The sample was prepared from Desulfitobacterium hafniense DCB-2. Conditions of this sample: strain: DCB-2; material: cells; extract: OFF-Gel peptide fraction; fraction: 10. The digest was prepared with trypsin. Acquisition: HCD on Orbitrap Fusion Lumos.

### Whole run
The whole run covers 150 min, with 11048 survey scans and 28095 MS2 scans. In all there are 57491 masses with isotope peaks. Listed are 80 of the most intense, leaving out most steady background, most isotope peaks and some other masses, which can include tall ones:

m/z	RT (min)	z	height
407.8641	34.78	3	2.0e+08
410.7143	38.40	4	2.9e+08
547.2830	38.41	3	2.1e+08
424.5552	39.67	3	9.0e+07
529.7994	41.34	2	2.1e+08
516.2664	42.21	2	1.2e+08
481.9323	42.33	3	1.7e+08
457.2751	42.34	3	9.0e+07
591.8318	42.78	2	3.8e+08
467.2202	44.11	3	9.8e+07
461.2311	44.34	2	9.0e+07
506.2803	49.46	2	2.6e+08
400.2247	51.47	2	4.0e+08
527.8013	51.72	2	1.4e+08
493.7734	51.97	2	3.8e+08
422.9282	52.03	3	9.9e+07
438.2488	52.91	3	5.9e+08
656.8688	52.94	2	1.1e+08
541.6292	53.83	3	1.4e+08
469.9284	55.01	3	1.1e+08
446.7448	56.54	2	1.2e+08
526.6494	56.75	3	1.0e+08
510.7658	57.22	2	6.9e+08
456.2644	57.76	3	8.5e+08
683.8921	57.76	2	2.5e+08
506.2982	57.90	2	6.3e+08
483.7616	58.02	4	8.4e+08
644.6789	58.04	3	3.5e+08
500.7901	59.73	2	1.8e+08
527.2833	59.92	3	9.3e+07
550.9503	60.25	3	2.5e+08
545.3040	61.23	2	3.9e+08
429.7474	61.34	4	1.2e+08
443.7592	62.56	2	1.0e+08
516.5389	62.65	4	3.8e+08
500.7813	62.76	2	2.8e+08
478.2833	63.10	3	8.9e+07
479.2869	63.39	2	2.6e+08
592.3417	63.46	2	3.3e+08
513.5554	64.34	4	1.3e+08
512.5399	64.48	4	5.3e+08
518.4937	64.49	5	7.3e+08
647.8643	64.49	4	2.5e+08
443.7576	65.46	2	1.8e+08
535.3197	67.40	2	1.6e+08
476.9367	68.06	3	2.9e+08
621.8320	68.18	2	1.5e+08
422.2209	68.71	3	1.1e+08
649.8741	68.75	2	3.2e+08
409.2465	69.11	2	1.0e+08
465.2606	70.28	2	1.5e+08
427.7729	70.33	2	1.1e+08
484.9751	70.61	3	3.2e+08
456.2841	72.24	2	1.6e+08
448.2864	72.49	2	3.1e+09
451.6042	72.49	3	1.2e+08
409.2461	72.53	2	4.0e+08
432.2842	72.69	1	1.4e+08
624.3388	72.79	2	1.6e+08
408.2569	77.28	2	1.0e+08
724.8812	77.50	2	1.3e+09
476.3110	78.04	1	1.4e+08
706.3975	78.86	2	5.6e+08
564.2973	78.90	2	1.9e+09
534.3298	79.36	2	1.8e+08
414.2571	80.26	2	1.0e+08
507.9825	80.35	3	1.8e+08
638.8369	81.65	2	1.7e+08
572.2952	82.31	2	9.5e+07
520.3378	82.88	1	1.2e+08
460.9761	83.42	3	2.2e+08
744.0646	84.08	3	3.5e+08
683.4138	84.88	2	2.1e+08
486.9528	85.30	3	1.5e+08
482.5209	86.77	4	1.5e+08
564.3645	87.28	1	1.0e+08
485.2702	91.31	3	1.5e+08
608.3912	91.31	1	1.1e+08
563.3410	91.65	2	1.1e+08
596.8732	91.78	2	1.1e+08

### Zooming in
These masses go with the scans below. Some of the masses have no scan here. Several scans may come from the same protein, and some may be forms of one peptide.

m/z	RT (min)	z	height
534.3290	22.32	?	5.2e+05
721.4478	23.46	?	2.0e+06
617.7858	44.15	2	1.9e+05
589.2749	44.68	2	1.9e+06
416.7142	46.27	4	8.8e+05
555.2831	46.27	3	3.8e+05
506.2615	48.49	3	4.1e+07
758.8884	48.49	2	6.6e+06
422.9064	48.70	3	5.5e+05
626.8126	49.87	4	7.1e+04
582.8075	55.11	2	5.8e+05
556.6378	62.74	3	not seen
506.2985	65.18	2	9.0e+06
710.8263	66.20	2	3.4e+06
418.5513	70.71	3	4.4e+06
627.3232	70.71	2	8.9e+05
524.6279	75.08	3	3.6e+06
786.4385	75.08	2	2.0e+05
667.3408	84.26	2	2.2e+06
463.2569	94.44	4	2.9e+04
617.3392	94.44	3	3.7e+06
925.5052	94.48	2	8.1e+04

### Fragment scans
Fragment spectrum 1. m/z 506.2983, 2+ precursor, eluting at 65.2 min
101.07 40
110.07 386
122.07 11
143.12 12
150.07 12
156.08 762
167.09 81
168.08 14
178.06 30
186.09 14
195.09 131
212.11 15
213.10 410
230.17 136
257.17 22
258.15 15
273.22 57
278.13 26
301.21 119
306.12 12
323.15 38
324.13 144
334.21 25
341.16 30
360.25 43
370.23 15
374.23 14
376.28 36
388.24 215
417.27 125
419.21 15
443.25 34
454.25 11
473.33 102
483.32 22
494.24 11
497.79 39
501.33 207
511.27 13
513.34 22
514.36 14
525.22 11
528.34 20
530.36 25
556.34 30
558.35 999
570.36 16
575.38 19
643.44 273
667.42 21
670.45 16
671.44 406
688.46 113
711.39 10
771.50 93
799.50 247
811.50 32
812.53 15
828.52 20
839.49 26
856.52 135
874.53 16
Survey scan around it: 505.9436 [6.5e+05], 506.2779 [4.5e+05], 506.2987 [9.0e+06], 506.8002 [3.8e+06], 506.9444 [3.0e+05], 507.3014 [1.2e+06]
Matched peaks: [(156.08, "y(1) +H"), (213.10, "y(2) +G"), (341.16, "y(3) +Q"), (454.25, "y(4) +L"), (511.27, "y(5) +G"), (711.39, "y(7) +SL"), (301.21, "b(1) +(tmt)-A"), (388.24, "b(2) +S"), (501.33, "b(3) +L"), (558.35, "b(4) +G"), (671.44, "b(5) +L"), (799.50, "b(6) +Q"), (856.52, "b(7) +G"), (195.09, "y(2)-H2O"), (323.15, "y(3)-H2O"), (324.13, "y(3)-NH3"), (494.24, "y(5)-NH3"), (370.23, "b(2)-H2O"), (483.32, "b(3)-H2O"), (839.49, "b(7)-NH3"), (273.22, "a(1)"), (360.25, "a(2)"), (473.33, "a(3)"), (530.36, "a(4)"), (643.44, "a(5)"), (771.50, "a(6)"), (828.52, "a(7)"), (497.79, "p-NH3^2+"), (186.09, "internal-QG"), (258.15, "internal-SLG"), (101.07, "imm Q"), (110.07, "imm H"), (230.17, "cleaved tag")]
Peptide: (tmt)-ASLGLQGH - high, 99%
From: Type II secretion system protein E (Dhaf_3555, B8FQB2)

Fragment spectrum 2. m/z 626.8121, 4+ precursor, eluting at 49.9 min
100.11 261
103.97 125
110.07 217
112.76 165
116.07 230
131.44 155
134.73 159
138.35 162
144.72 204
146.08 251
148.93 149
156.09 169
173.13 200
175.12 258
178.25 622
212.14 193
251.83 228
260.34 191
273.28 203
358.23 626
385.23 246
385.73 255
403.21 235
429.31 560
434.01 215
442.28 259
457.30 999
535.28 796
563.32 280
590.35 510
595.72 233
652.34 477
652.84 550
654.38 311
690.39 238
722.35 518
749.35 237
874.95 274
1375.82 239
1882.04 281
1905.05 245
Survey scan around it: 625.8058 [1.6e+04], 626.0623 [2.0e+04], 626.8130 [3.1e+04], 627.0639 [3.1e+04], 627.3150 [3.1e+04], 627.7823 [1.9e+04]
Matched peaks: none made
Peptide: none found

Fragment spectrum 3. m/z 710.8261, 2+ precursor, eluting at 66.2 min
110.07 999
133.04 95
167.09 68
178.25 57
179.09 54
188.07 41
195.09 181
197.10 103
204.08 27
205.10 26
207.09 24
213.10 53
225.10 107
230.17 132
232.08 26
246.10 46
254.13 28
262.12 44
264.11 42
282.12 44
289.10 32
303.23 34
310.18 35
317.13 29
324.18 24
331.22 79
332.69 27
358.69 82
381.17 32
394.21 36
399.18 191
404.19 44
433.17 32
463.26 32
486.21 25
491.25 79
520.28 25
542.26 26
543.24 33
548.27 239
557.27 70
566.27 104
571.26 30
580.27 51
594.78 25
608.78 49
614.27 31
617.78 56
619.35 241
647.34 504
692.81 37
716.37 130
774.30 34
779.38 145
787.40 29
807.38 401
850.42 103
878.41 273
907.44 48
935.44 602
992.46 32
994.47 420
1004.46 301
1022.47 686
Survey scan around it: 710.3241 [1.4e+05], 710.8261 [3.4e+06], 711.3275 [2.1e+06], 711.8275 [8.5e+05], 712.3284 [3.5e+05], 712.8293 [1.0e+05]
Matched peaks: [(205.10, "y(1) +W"), (262.12, "y(2) +G"), (399.18, "y(3) +H"), (486.21, "y(4) +S"), (543.24, "y(5) +G"), (614.27, "y(6) +A"), (774.30, "y(7) +C(cam)"), (331.22, "b(1) +(tmt)-T"), (491.25, "b(2) +C(cam)"), (548.27, "b(3) +G"), (647.34, "b(4) +V"), (807.38, "b(5) +C(cam)"), (878.41, "b(6) +A"), (935.44, "b(7) +G"), (1022.47, "b(8) +S"), (580.27, "b(9)^2+ +H"), (608.78, "b(10)^2+ +G"), (381.17, "y(3)-H2O"), (1004.46, "b(8)-H2O"), (571.26, "b(9)-H2O^2+"), (303.23, "a(1)"), (463.26, "a(2)"), (520.28, "a(3)"), (619.35, "a(4)"), (779.38, "a(5)"), (850.42, "a(6)"), (907.44, "a(7)"), (994.47, "a(8)"), (167.09, "internal-HG-CO"), (195.09, "internal-HG"), (197.10, "internal-SH-CO"), (204.08, "internal-C(cam)A-CO"), (207.09, "internal-SH-H2O"), (225.10, "internal-SH"), (232.08, "internal-C(cam)A"), (264.11, "internal-GSH-H2O"), (282.12, "internal-GSH"), (289.10, "internal-C(cam)AG"), (317.13, "internal-C(cam)GV"), (110.07, "imm H"), (133.04, "imm C(cam)"), (230.17, "cleaved tag")]
Peptide: (tmt)-TC(cam)GVC(cam)AGSHGW - high, 99%
From: Hydrogen:quinone oxidoreductase (Dhaf_2742, B8FWF6)

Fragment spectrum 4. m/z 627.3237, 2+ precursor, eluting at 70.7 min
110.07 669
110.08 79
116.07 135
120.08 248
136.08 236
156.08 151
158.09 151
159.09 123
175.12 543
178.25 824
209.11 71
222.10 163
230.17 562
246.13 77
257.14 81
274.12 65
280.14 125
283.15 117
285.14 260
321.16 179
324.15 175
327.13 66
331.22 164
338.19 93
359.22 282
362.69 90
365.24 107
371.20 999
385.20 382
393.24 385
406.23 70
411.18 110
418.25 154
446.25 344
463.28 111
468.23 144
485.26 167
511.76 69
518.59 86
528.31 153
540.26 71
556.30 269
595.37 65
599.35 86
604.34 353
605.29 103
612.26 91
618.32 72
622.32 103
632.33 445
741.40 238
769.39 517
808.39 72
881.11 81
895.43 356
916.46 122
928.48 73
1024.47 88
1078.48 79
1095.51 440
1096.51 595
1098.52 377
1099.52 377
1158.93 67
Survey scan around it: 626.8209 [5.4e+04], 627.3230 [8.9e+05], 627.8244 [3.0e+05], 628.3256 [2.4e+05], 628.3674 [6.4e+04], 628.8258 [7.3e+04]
Matched peaks: [(175.12, "y(1) +R"), (338.19, "y(2) +Y"), (485.26, "y(3) +F"), (622.32, "y(4) +H"), (808.39, "y(5) +W"), (895.43, "y(6) +S"), (359.22, "b(1) +(tmt)-E"), (446.25, "b(2) +S"), (632.33, "b(3) +W"), (769.39, "b(4) +H"), (385.20, "b(4)^2+"), (916.46, "b(5) +F"), (540.26, "b(6)^2+ +Y"), (158.09, "y(1)-NH3"), (321.16, "y(2)-NH3"), (468.23, "y(3)-NH3"), (605.29, "y(4)-NH3"), (331.22, "a(1)"), (418.25, "a(2)"), (604.34, "a(3)"), (741.40, "a(4)"), (618.32, "p-H2O^2+"), (246.13, "internal-SW-CO"), (257.14, "internal-HF-CO"), (274.12, "internal-SW"), (285.14, "internal-HF"), (324.15, "internal-WH"), (411.18, "internal-SWH"), (110.07, "imm H"), (120.08, "imm F"), (136.08, "imm Y"), (159.09, "imm W"), (230.17, "cleaved tag")]
Peptide: (tmt)-ESWHFYR - high, 99%
From: Zinc-ribbon domain-containing protein (Dhaf_0793, B8FWX0)

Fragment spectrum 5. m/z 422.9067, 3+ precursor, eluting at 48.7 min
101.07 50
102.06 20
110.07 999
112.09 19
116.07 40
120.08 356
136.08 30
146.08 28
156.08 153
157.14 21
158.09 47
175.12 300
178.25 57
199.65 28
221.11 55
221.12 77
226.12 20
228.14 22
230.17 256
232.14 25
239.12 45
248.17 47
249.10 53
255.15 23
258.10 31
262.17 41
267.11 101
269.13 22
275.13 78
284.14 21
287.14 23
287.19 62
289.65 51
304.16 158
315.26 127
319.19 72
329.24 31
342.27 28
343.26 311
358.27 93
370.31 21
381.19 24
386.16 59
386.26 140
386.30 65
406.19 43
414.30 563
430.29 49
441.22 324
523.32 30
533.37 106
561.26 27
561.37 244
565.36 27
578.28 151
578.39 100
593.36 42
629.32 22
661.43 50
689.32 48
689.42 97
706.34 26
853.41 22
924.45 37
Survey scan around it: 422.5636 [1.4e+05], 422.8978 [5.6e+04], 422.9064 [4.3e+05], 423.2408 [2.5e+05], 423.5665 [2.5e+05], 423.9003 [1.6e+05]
Matched peaks: [(175.12, "y(1) +R"), (304.16, "y(2) +E"), (441.22, "y(3) +H"), (221.12, "y(3)^2+"), (578.28, "y(4) +H"), (289.65, "y(4)^2+"), (706.34, "y(5) +Q"), (853.41, "y(6) +F"), (924.45, "y(7) +A"), (343.26, "b(1) +(tmt)-I"), (414.30, "b(2) +A"), (561.37, "b(3) +F"), (689.42, "b(4) +Q"), (158.09, "y(1)-NH3"), (287.14, "y(2)-NH3"), (561.26, "y(4)-NH3"), (689.32, "y(5)-NH3"), (315.26, "a(1)"), (386.30, "a(2)"), (533.37, "a(3)"), (661.43, "a(4)"), (239.12, "internal-HE-CO"), (249.10, "internal-HE-H2O"), (267.11, "internal-HE"), (275.13, "internal-HH"), (101.07, "imm Q"), (102.06, "imm E"), (110.07, "imm H"), (112.09, "imm R-NH3"), (120.08, "imm F"), (230.17, "cleaved tag")]
Peptide: (tmt)-IAFQHHER - high, 99%
From: Metal dependent phosphohydrolase (Dhaf_1030, B8FZL6)

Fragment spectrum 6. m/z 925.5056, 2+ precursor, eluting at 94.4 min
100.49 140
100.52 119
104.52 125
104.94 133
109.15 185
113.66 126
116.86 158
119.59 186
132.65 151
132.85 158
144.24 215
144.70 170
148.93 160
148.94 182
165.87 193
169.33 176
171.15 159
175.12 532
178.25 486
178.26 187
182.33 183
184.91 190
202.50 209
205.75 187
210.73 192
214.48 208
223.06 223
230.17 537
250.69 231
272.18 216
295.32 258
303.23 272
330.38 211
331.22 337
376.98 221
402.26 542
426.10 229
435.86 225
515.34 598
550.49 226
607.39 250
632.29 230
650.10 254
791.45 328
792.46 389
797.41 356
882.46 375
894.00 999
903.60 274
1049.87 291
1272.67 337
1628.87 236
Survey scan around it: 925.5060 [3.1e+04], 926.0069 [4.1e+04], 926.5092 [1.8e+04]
Matched peaks: [(175.12, "y(1) +R"), (331.22, "b(1) +(tmt)-T"), (402.26, "b(2) +A"), (515.34, "b(3) +I"), (791.45, "b(5) +FE"), (882.46, "y(8)-CH4SO"), (303.23, "a(1)"), (230.17, "cleaved tag")]
Peptide: (tmt)-TAIFEIM(ox)PIYGGHR - fairly high, 90%
From: Type II secretion system protein E (Dhaf_3555, B8FQB2)

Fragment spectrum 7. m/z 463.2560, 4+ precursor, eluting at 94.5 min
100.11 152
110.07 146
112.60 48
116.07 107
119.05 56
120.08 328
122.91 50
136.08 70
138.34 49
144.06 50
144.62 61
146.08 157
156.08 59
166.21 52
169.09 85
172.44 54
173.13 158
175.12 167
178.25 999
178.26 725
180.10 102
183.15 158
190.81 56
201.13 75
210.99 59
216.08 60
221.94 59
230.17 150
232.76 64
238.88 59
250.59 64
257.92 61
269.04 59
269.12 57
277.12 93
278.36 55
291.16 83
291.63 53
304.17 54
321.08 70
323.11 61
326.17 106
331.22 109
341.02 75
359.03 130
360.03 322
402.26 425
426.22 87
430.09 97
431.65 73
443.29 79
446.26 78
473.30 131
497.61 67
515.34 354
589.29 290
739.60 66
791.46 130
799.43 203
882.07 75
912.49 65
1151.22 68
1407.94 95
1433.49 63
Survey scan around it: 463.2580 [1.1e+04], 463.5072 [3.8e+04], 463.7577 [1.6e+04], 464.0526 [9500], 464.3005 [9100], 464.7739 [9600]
The same neutral mass as scan 6, at another charge and at about the same time. The peaks in common include that scan's b(1), b(2), b(3), b(5) and y(1).
Matched peaks: [(175.12, "y(1) +R"), (426.22, "y(4) +GGH"), (589.29, "y(5) +Y"), (799.43, "y(7) +PI"), (331.22, "b(1) +(tmt)-T"), (402.26, "b(2) +A"), (515.34, "b(3) +I"), (791.46, "b(5) +FE"), (110.07, "imm H"), (120.08, "imm F"), (136.08, "imm Y"), (230.17, "cleaved tag")]
Peptide: (tmt)-TAIFEIM(ox)PIYGGHR - high, 99%
From: Type II secretion system protein E (Dhaf_3555, B8FQB2)

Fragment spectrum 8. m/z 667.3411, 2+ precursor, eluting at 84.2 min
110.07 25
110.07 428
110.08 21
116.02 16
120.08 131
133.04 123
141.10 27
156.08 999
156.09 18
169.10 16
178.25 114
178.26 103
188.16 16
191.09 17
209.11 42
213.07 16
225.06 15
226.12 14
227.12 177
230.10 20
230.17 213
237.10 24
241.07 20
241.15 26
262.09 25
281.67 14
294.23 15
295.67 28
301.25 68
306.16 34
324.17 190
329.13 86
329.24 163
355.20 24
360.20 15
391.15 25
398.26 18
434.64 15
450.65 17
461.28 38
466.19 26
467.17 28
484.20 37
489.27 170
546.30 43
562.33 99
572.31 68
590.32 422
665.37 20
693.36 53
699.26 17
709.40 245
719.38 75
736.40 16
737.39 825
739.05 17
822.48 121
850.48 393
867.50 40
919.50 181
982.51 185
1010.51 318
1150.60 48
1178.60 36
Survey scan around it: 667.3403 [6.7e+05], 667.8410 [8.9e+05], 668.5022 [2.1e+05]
Matched peaks: [(156.08, "y(1) +H"), (227.12, "y(2) +A"), (324.17, "y(3) +P"), (484.20, "y(4) +C(cam)"), (329.24, "b(1) +(tmt)-V"), (489.27, "b(2) +C(cam)"), (590.32, "b(3) +T"), (737.39, "b(4) +F"), (850.48, "b(5) +I"), (1010.51, "b(6) +C(cam)"), (1178.60, "b(8) +PA"), (209.11, "y(2)-H2O"), (306.16, "y(3)-H2O"), (466.19, "y(4)-H2O"), (572.31, "b(3)-H2O"), (719.38, "b(4)-H2O"), (301.25, "a(1)"), (461.28, "a(2)"), (562.33, "a(3)"), (709.40, "a(4)"), (822.48, "a(5)"), (982.51, "a(6)"), (1150.60, "a(8)"), (141.10, "internal-PA-CO"), (169.10, "internal-PA"), (262.09, "internal-C(cam)T"), (329.13, "internal-C(cam)PA"), (110.07, "imm H"), (120.08, "imm F"), (133.04, "imm C(cam)"), (230.17, "cleaved tag")]
Peptide: (tmt)-VC(cam)TFIC(cam)PAH - high, 99%
From: Ferredoxin-like protein (Dhaf_2773, B8FX78)

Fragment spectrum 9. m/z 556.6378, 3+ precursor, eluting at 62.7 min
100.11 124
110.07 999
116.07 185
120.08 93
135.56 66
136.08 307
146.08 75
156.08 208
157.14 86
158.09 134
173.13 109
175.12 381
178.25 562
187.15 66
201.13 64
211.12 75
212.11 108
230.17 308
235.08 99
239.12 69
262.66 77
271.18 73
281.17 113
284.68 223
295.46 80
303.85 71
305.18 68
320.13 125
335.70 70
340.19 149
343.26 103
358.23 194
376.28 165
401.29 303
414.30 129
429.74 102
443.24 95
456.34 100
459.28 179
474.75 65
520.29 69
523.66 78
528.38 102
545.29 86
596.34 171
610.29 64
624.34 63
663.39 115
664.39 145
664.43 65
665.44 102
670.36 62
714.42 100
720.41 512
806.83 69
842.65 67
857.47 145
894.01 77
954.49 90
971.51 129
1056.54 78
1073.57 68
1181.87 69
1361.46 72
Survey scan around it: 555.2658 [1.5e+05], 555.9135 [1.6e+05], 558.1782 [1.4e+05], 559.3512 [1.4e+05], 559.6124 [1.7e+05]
Matched peaks: [(175.12, "y(1) +R"), (401.29, "y(3) +IL"), (663.39, "y(5) +FD"), (720.41, "y(6) +G"), (857.47, "y(7) +H"), (971.51, "y(8) +N"), (358.23, "b(1) +(tmt)-Q"), (459.28, "b(2) +T"), (596.34, "b(3) +H"), (474.75, "b(6)^2+ +TNH"), (158.09, "y(1)-NH3"), (271.18, "y(2)-NH3"), (954.49, "y(8)-NH3"), (340.19, "b(4)-H2O^2+"), (211.12, "internal-TH-CO"), (239.12, "internal-TH"), (320.13, "internal-GFD"), (110.07, "imm H"), (120.08, "imm F"), (230.17, "cleaved tag")]
Peptide: (tmt)-QTHTNHGFDILR - high, 99%
From: Metal dependent phosphohydrolase (Dhaf_1030, B8FZL6)

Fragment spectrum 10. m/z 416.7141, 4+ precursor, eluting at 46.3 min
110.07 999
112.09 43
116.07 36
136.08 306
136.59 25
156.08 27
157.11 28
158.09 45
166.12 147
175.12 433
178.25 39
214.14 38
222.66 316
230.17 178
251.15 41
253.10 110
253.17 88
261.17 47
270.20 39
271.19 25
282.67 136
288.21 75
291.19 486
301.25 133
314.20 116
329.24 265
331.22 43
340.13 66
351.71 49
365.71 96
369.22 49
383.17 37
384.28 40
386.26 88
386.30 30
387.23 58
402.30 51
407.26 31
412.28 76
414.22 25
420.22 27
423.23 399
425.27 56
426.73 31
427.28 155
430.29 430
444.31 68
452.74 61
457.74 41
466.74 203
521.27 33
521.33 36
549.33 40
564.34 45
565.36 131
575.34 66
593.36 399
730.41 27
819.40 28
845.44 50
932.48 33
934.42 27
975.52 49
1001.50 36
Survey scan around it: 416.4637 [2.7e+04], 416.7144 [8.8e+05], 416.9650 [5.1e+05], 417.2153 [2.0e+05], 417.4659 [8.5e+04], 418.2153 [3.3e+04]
Matched peaks: [(175.12, "y(1) +R"), (331.22, "y(2) +R"), (166.12, "y(2)^2+"), (444.31, "y(3) +L"), (222.66, "y(3)^2+"), (291.19, "y(4)^2+ +H"), (819.40, "y(6) +SC(triox)"), (934.42, "y(7) +D"), (329.24, "b(1) +(tmt)-V"), (430.29, "b(2) +T"), (593.36, "b(3) +Y"), (730.41, "b(4) +H"), (365.71, "b(4)^2+"), (845.44, "b(5) +D"), (423.23, "b(5)^2+"), (932.48, "b(6) +S"), (466.74, "b(6)^2+"), (157.11, "y(1)-H2O"), (158.09, "y(1)-NH3"), (314.20, "y(2)-NH3"), (427.28, "y(3)-NH3"), (214.14, "y(3)-NH3^2+"), (564.34, "y(4)-NH3"), (282.67, "y(4)-NH3^2+"), (412.28, "b(2)-H2O"), (575.34, "b(3)-H2O"), (414.22, "b(5)-H2O^2+"), (457.74, "b(6)-H2O^2+"), (301.25, "a(1)"), (402.30, "a(2)"), (565.36, "a(3)"), (251.15, "internal-HL"), (253.10, "internal-HD"), (270.20, "internal-LR"), (340.13, "internal-HDS"), (407.26, "internal-HLR"), (110.07, "imm H"), (112.09, "imm R-NH3"), (136.08, "imm Y"), (230.17, "cleaved tag")]
Peptide: (tmt)-VTYHDSC(triox)HLRR - fairly high, 90%
From: 4Fe-4S ferredoxin-type domain-containing protein (Dhaf_3083, B8G045)

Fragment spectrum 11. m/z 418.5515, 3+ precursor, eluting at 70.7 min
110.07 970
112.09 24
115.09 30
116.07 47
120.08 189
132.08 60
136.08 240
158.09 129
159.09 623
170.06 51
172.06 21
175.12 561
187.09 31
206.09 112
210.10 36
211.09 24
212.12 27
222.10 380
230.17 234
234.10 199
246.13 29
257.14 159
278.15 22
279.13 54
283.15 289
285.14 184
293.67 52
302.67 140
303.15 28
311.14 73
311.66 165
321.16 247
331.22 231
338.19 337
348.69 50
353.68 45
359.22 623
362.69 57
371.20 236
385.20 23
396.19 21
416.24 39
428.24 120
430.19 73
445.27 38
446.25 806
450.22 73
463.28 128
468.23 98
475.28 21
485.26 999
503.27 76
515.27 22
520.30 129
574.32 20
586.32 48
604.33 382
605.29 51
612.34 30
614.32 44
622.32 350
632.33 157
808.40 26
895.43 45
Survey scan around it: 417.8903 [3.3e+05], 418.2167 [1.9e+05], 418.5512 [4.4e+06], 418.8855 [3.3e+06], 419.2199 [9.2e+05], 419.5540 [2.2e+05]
Same neutral mass as scan 4, at another charge and at about the same time. Recurring here: that scan's b(3), b(4)^2+, y(1), y(2), y(3), y(4), y(5) and y(6).
Matched peaks: [(175.12, "y(1) +R"), (338.19, "y(2) +Y"), (485.26, "y(3) +F"), (622.32, "y(4) +H"), (311.66, "y(4)^2+"), (808.40, "y(5) +W"), (895.43, "y(6) +S"), (359.22, "b(1) +(tmt)-E"), (446.25, "b(2) +S"), (632.33, "b(3) +W"), (385.20, "b(4)^2+ +H"), (158.09, "y(1)-NH3"), (321.16, "y(2)-NH3"), (468.23, "y(3)-NH3"), (605.29, "y(4)-NH3"), (303.15, "y(4)-NH3^2+"), (396.19, "y(5)-NH3^2+"), (428.24, "b(2)-H2O"), (614.32, "b(3)-H2O"), (331.22, "a(1)"), (604.33, "a(3)"), (257.14, "internal-HF-CO"), (283.15, "internal-FY-CO"), (285.14, "internal-HF"), (311.14, "internal-FY"), (110.07, "imm H"), (112.09, "imm R-NH3"), (120.08, "imm F"), (136.08, "imm Y"), (159.09, "imm W"), (230.17, "cleaved tag")]
Peptide: (tmt)-ESWHFYR - high, 99%
From: Zinc-ribbon domain-containing protein (Dhaf_0793, B8FWX0)

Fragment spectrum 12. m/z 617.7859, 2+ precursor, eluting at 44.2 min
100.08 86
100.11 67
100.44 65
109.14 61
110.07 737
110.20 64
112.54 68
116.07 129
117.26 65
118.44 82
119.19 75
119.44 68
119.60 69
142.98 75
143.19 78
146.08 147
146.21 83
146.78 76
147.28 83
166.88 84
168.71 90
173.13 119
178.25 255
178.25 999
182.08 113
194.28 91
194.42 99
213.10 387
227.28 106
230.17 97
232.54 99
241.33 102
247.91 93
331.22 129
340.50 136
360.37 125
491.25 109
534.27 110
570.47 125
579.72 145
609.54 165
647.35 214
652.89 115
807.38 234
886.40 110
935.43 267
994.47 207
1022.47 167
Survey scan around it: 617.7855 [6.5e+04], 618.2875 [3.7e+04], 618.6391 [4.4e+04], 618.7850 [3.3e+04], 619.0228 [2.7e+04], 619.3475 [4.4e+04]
Relative to scan 3, this peptide measures about 186.08 Da lighter. Shared peaks include that scan's b(1), b(2), b(4), b(5), b(7) and b(8). Shifted by that mass: that scan's y(3) to 213.10 (y(2) here).
Matched peaks: [(213.10, "y(2) +HG"), (331.22, "b(1) +(tmt)-T"), (491.25, "b(2) +C(cam)"), (647.35, "b(4) +GV"), (807.38, "b(5) +C(cam)"), (935.43, "b(7) +AG"), (1022.47, "b(8) +S"), (994.47, "a(8)"), (110.07, "imm H"), (230.17, "cleaved tag")]
Peptide: (tmt)-TC(cam)GVC(cam)AGSHG - high, 99%
From: Hydrogen:quinone oxidoreductase (Dhaf_2742, B8FWF6)

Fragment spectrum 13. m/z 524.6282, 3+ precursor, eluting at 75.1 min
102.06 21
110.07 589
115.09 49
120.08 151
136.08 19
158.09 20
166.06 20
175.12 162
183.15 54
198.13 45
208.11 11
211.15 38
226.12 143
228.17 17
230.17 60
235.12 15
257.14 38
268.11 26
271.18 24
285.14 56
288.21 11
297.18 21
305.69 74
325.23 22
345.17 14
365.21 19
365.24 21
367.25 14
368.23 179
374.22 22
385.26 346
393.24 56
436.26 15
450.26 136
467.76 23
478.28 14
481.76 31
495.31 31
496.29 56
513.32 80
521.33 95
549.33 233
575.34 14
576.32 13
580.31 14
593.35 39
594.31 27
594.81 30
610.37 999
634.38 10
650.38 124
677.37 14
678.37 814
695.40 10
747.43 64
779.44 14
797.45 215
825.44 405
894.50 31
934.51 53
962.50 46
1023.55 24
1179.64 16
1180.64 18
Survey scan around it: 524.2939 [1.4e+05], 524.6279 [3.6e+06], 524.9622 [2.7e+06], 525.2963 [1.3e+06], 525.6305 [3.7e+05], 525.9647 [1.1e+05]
Matched peaks: [(175.12, "y(1) +R"), (288.21, "y(2) +I"), (385.26, "y(3) +P"), (513.32, "y(4) +Q"), (610.37, "y(5) +P"), (305.69, "y(5)^2+"), (747.43, "y(6) +H"), (374.22, "y(6)^2+"), (894.50, "y(7) +F"), (1023.55, "y(8) +E"), (1179.64, "y(10) +GV"), (393.24, "b(1) +(tmt)-Y"), (450.26, "b(2) +G"), (549.33, "b(3) +V"), (678.37, "b(4) +E"), (825.44, "b(5) +F"), (962.50, "b(6) +H"), (481.76, "b(6)^2+"), (594.31, "b(8)^2+ +PQ"), (158.09, "y(1)-NH3"), (271.18, "y(2)-NH3"), (367.25, "y(3)-H2O"), (368.23, "y(3)-NH3"), (495.31, "y(4)-H2O"), (496.29, "y(4)-NH3"), (593.35, "y(5)-NH3"), (297.18, "y(5)-NH3^2+"), (365.24, "a(1)"), (521.33, "a(3)"), (650.38, "a(4)"), (797.45, "a(5)"), (934.51, "a(6)"), (183.15, "internal-PI-CO"), (198.13, "internal-PQ-CO"), (211.15, "internal-PI"), (226.12, "internal-PQ"), (235.12, "internal-HP"), (257.14, "internal-FH-CO"), (285.14, "internal-FH"), (436.26, "internal-PQPI"), (102.06, "imm E"), (110.07, "imm H"), (120.08, "imm F"), (136.08, "imm Y"), (230.17, "cleaved tag"), (594.81, "b(8)^2+ iso1"), (1180.64, "y(10) iso1")]
Peptide: (tmt)-YGVEFHPQPIR - high, 99%
From: Peptide chain release factor 3 (prfC, B8G1M0)

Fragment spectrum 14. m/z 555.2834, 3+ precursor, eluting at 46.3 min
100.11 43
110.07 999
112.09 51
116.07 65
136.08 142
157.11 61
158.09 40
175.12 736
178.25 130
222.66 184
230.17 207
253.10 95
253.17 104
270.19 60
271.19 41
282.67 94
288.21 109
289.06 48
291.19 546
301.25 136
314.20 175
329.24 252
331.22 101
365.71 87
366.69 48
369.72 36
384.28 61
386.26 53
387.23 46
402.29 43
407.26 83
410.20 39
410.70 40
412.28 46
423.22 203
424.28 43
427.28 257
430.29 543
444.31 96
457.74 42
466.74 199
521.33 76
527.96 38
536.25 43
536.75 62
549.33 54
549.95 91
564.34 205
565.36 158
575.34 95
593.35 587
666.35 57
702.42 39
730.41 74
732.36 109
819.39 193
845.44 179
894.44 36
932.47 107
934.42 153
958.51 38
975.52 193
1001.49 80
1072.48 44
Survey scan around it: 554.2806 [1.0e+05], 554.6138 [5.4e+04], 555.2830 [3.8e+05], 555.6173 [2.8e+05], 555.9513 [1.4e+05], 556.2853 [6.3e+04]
Same neutral mass as scan 10, in a different charge state and at about the same time. Shared peaks include scan 10's b(6)^2+, y(1), y(2), y(3), y(3)^2+, y(4)^2+, y(6) and y(7).
Matched peaks: [(175.12, "y(1) +R"), (331.22, "y(2) +R"), (444.31, "y(3) +L"), (222.66, "y(3)^2+"), (291.19, "y(4)^2+ +H"), (732.36, "y(5) +C(triox)"), (366.69, "y(5)^2+"), (819.39, "y(6) +S"), (410.20, "y(6)^2+"), (934.42, "y(7) +D"), (536.25, "y(8)^2+ +H"), (329.24, "b(1) +(tmt)-V"), (430.29, "b(2) +T"), (593.35, "b(3) +Y"), (730.41, "b(4) +H"), (365.71, "b(4)^2+"), (845.44, "b(5) +D"), (423.22, "b(5)^2+"), (932.47, "b(6) +S"), (466.74, "b(6)^2+"), (157.11, "y(1)-H2O"), (158.09, "y(1)-NH3"), (314.20, "y(2)-NH3"), (427.28, "y(3)-NH3"), (564.34, "y(4)-NH3"), (282.67, "y(4)-NH3^2+"), (412.28, "b(2)-H2O"), (575.34, "b(3)-H2O"), (457.74, "b(6)-H2O^2+"), (301.25, "a(1)"), (402.29, "a(2)"), (565.36, "a(3)"), (702.42, "a(4)"), (253.10, "internal-HD"), (270.19, "internal-LR"), (289.06, "internal-C(triox)H"), (407.26, "internal-HLR"), (110.07, "imm H"), (112.09, "imm R-NH3"), (136.08, "imm Y"), (230.17, "cleaved tag"), (410.70, "y(6)^2+ iso1")]
Peptide: (tmt)-VTYHDSC(triox)HLRR - fairly high, 90%
From: 4Fe-4S ferredoxin-type domain-containing protein (Dhaf_3083, B8G045)

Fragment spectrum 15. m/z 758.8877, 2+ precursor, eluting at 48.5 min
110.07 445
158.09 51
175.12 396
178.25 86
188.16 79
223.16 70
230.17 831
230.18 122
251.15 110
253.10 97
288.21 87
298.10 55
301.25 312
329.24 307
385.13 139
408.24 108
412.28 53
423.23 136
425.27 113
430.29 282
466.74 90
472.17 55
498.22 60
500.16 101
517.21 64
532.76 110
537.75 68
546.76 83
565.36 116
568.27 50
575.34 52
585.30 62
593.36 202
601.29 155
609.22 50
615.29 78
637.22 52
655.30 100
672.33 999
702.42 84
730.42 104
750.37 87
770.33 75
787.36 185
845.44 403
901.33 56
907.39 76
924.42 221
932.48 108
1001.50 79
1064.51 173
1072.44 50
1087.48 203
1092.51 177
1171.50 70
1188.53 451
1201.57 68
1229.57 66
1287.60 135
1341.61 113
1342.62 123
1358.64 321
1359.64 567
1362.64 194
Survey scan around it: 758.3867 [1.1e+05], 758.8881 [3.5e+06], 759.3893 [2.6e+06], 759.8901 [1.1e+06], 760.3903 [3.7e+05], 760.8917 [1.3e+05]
Relative to scan 10, the neutral mass is about 147.07 Da lighter. Recurring here: scan 10's b(2), b(3), b(4), b(5), b(5)^2+, b(6), b(6)^2+ and y(1). Shifted by that mass: scan 10's y(6) to 672.33 (y(5) here), y(7) to 787.36 (y(6) here).
Matched peaks: [(175.12, "y(1) +R"), (288.21, "y(2) +L"), (425.27, "y(3) +H"), (585.30, "y(4) +C(cam)"), (672.33, "y(5) +S"), (787.36, "y(6) +D"), (924.42, "y(7) +H"), (1087.48, "y(8) +Y"), (1188.53, "y(9) +T"), (329.24, "b(1) +(tmt)-V"), (430.29, "b(2) +T"), (593.36, "b(3) +Y"), (730.42, "b(4) +H"), (845.44, "b(5) +D"), (423.23, "b(5)^2+"), (932.48, "b(6) +S"), (466.74, "b(6)^2+"), (1092.51, "b(7) +C(cam)"), (546.76, "b(7)^2+"), (1229.57, "b(8) +H"), (615.29, "b(8)^2+"), (158.09, "y(1)-NH3"), (408.24, "y(3)-NH3"), (568.27, "y(4)-NH3"), (655.30, "y(5)-NH3"), (770.33, "y(6)-NH3"), (907.39, "y(7)-NH3"), (1171.50, "y(9)-NH3"), (412.28, "b(2)-H2O"), (575.34, "b(3)-H2O"), (537.75, "b(7)-H2O^2+"), (301.25, "a(1)"), (565.36, "a(3)"), (702.42, "a(4)"), (1064.51, "a(7)"), (1201.57, "a(8)"), (750.37, "p-NH3^2+"), (223.16, "internal-HL-CO"), (251.15, "internal-HL"), (253.10, "internal-HD"), (298.10, "internal-C(cam)H"), (385.13, "internal-SC(cam)H"), (498.22, "internal-SC(cam)HL"), (500.16, "internal-HDSC(cam)"), (517.21, "internal-TYHD"), (110.07, "imm H"), (230.17, "cleaved tag")]
Peptide: (tmt)-VTYHDSC(cam)HLR - high, 99%
From: 4Fe-4S ferredoxin-type domain-containing protein (Dhaf_3083, B8G045)

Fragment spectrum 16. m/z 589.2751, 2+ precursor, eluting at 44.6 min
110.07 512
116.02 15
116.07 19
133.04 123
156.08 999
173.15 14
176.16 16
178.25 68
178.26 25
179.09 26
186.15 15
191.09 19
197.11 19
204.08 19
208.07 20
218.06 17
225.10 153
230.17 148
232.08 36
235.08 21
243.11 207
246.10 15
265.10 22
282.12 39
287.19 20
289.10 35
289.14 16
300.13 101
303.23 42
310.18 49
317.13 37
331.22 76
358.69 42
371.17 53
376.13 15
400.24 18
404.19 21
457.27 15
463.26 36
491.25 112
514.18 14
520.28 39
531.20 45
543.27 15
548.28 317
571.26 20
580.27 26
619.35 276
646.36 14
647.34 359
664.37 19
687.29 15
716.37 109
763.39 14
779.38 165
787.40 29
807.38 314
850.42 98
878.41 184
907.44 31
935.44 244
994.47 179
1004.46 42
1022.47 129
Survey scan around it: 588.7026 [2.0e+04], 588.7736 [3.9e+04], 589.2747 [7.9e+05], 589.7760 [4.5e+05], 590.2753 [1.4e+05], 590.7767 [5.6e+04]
Compared with scan 12, this peptide measures about 57.02 Da lighter. Recurring here: scan 12's b(1), b(2), b(4), b(5), b(7) and b(8). Moved by the same mass: that scan's y(2) to 156.08 (y(1) here).
Matched peaks: [(156.08, "y(1) +H"), (243.11, "y(2) +S"), (300.13, "y(3) +G"), (371.17, "y(4) +A"), (531.20, "y(5) +C(cam)"), (687.29, "y(7) +GV"), (331.22, "b(1) +(tmt)-T"), (491.25, "b(2) +C(cam)"), (548.28, "b(3) +G"), (647.34, "b(4) +V"), (807.38, "b(5) +C(cam)"), (878.41, "b(6) +A"), (935.44, "b(7) +G"), (1022.47, "b(8) +S"), (225.10, "y(2)-H2O"), (282.12, "y(3)-H2O"), (1004.46, "b(8)-H2O"), (303.23, "a(1)"), (463.26, "a(2)"), (520.28, "a(3)"), (619.35, "a(4)"), (779.38, "a(5)"), (850.42, "a(6)"), (907.44, "a(7)"), (994.47, "a(8)"), (580.27, "p-H2O^2+"), (204.08, "internal-C(cam)A-CO"), (218.06, "internal-C(cam)G"), (232.08, "internal-C(cam)A"), (289.10, "internal-C(cam)AG"), (317.13, "internal-C(cam)GV"), (376.13, "internal-C(cam)AGS"), (110.07, "imm H"), (133.04, "imm C(cam)"), (230.17, "cleaved tag")]
Peptide: (tmt)-TC(cam)GVC(cam)AGSH - high, 99%
From: Hydrogen:quinone oxidoreductase (Dhaf_2742, B8FWF6)

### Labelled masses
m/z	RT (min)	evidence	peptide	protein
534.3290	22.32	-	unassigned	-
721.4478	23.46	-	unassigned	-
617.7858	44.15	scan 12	(tmt)-TC(cam)GVC(cam)AGSHG	Hydrogen:quinone oxidoreductase (B8FWF6)
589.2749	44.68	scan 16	(tmt)-TC(cam)GVC(cam)AGSH	Hydrogen:quinone oxidoreductase (B8FWF6)
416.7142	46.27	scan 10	(tmt)-VTYHDSC(triox)HLRR	4Fe-4S ferredoxin-type domain-containing protein (B8G045)
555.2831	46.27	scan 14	(tmt)-VTYHDSC(triox)HLRR	4Fe-4S ferredoxin-type domain-containing protein (B8G045)
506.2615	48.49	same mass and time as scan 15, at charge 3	(tmt)-VTYHDSC(cam)HLR	4Fe-4S ferredoxin-type domain-containing protein (B8G045)
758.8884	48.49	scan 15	(tmt)-VTYHDSC(cam)HLR	4Fe-4S ferredoxin-type domain-containing protein (B8G045)
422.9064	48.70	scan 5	(tmt)-IAFQHHER	Metal dependent phosphohydrolase (B8FZL6)
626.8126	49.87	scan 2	unassigned	-
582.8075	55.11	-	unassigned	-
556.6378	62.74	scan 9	(tmt)-QTHTNHGFDILR	Metal dependent phosphohydrolase (B8FZL6)
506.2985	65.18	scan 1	(tmt)-ASLGLQGH	Type II secretion system protein E (B8FQB2)
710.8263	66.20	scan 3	(tmt)-TC(cam)GVC(cam)AGSHGW	Hydrogen:quinone oxidoreductase (B8FWF6)
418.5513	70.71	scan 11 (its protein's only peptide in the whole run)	(tmt)-ESWHFYR	Zinc-ribbon domain-containing protein (B8FWX0) (rests on one peptide)
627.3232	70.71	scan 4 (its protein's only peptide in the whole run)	(tmt)-ESWHFYR	Zinc-ribbon domain-containing protein (B8FWX0) (rests on one peptide)
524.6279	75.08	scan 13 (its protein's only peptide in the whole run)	(tmt)-YGVEFHPQPIR	prfC (rests on one peptide)
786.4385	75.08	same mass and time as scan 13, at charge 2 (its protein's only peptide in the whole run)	(tmt)-YGVEFHPQPIR	prfC (rests on one peptide)
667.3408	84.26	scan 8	(tmt)-VC(cam)TFIC(cam)PAH	Ferredoxin-like protein (B8FX78)
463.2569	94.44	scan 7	(tmt)-TAIFEIM(ox)PIYGGHR	Type II secretion system protein E (B8FQB2)
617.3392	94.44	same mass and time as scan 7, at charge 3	(tmt)-TAIFEIM(ox)PIYGGHR	Type II secretion system protein E (B8FQB2)
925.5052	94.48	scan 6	(tmt)-TAIFEIM(ox)PIYGGHR	Type II secretion system protein E (B8FQB2)

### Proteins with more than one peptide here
- Scans 1, 6 and 7: 2 peptides of Type II secretion system protein E (Dhaf_3555, B8FQB2). These scans cover residues 305-312 and 510-523 of its 573 residues.
- Scans 3, 12 and 16: 3 peptides of Hydrogen:quinone oxidoreductase (Dhaf_2742, B8FWF6). These scans cover residues 59-69 of its 518 residues.
- Scans 5 and 9: 2 peptides of Metal dependent phosphohydrolase (Dhaf_1030, B8FZL6). These scans cover residues 189-200 and 212-219 of its 353 residues.
- Scans 10, 14 and 15: 2 peptides of 4Fe-4S ferredoxin-type domain-containing protein (Dhaf_3083, B8G045). These scans cover residues 605-615 of its 717 residues.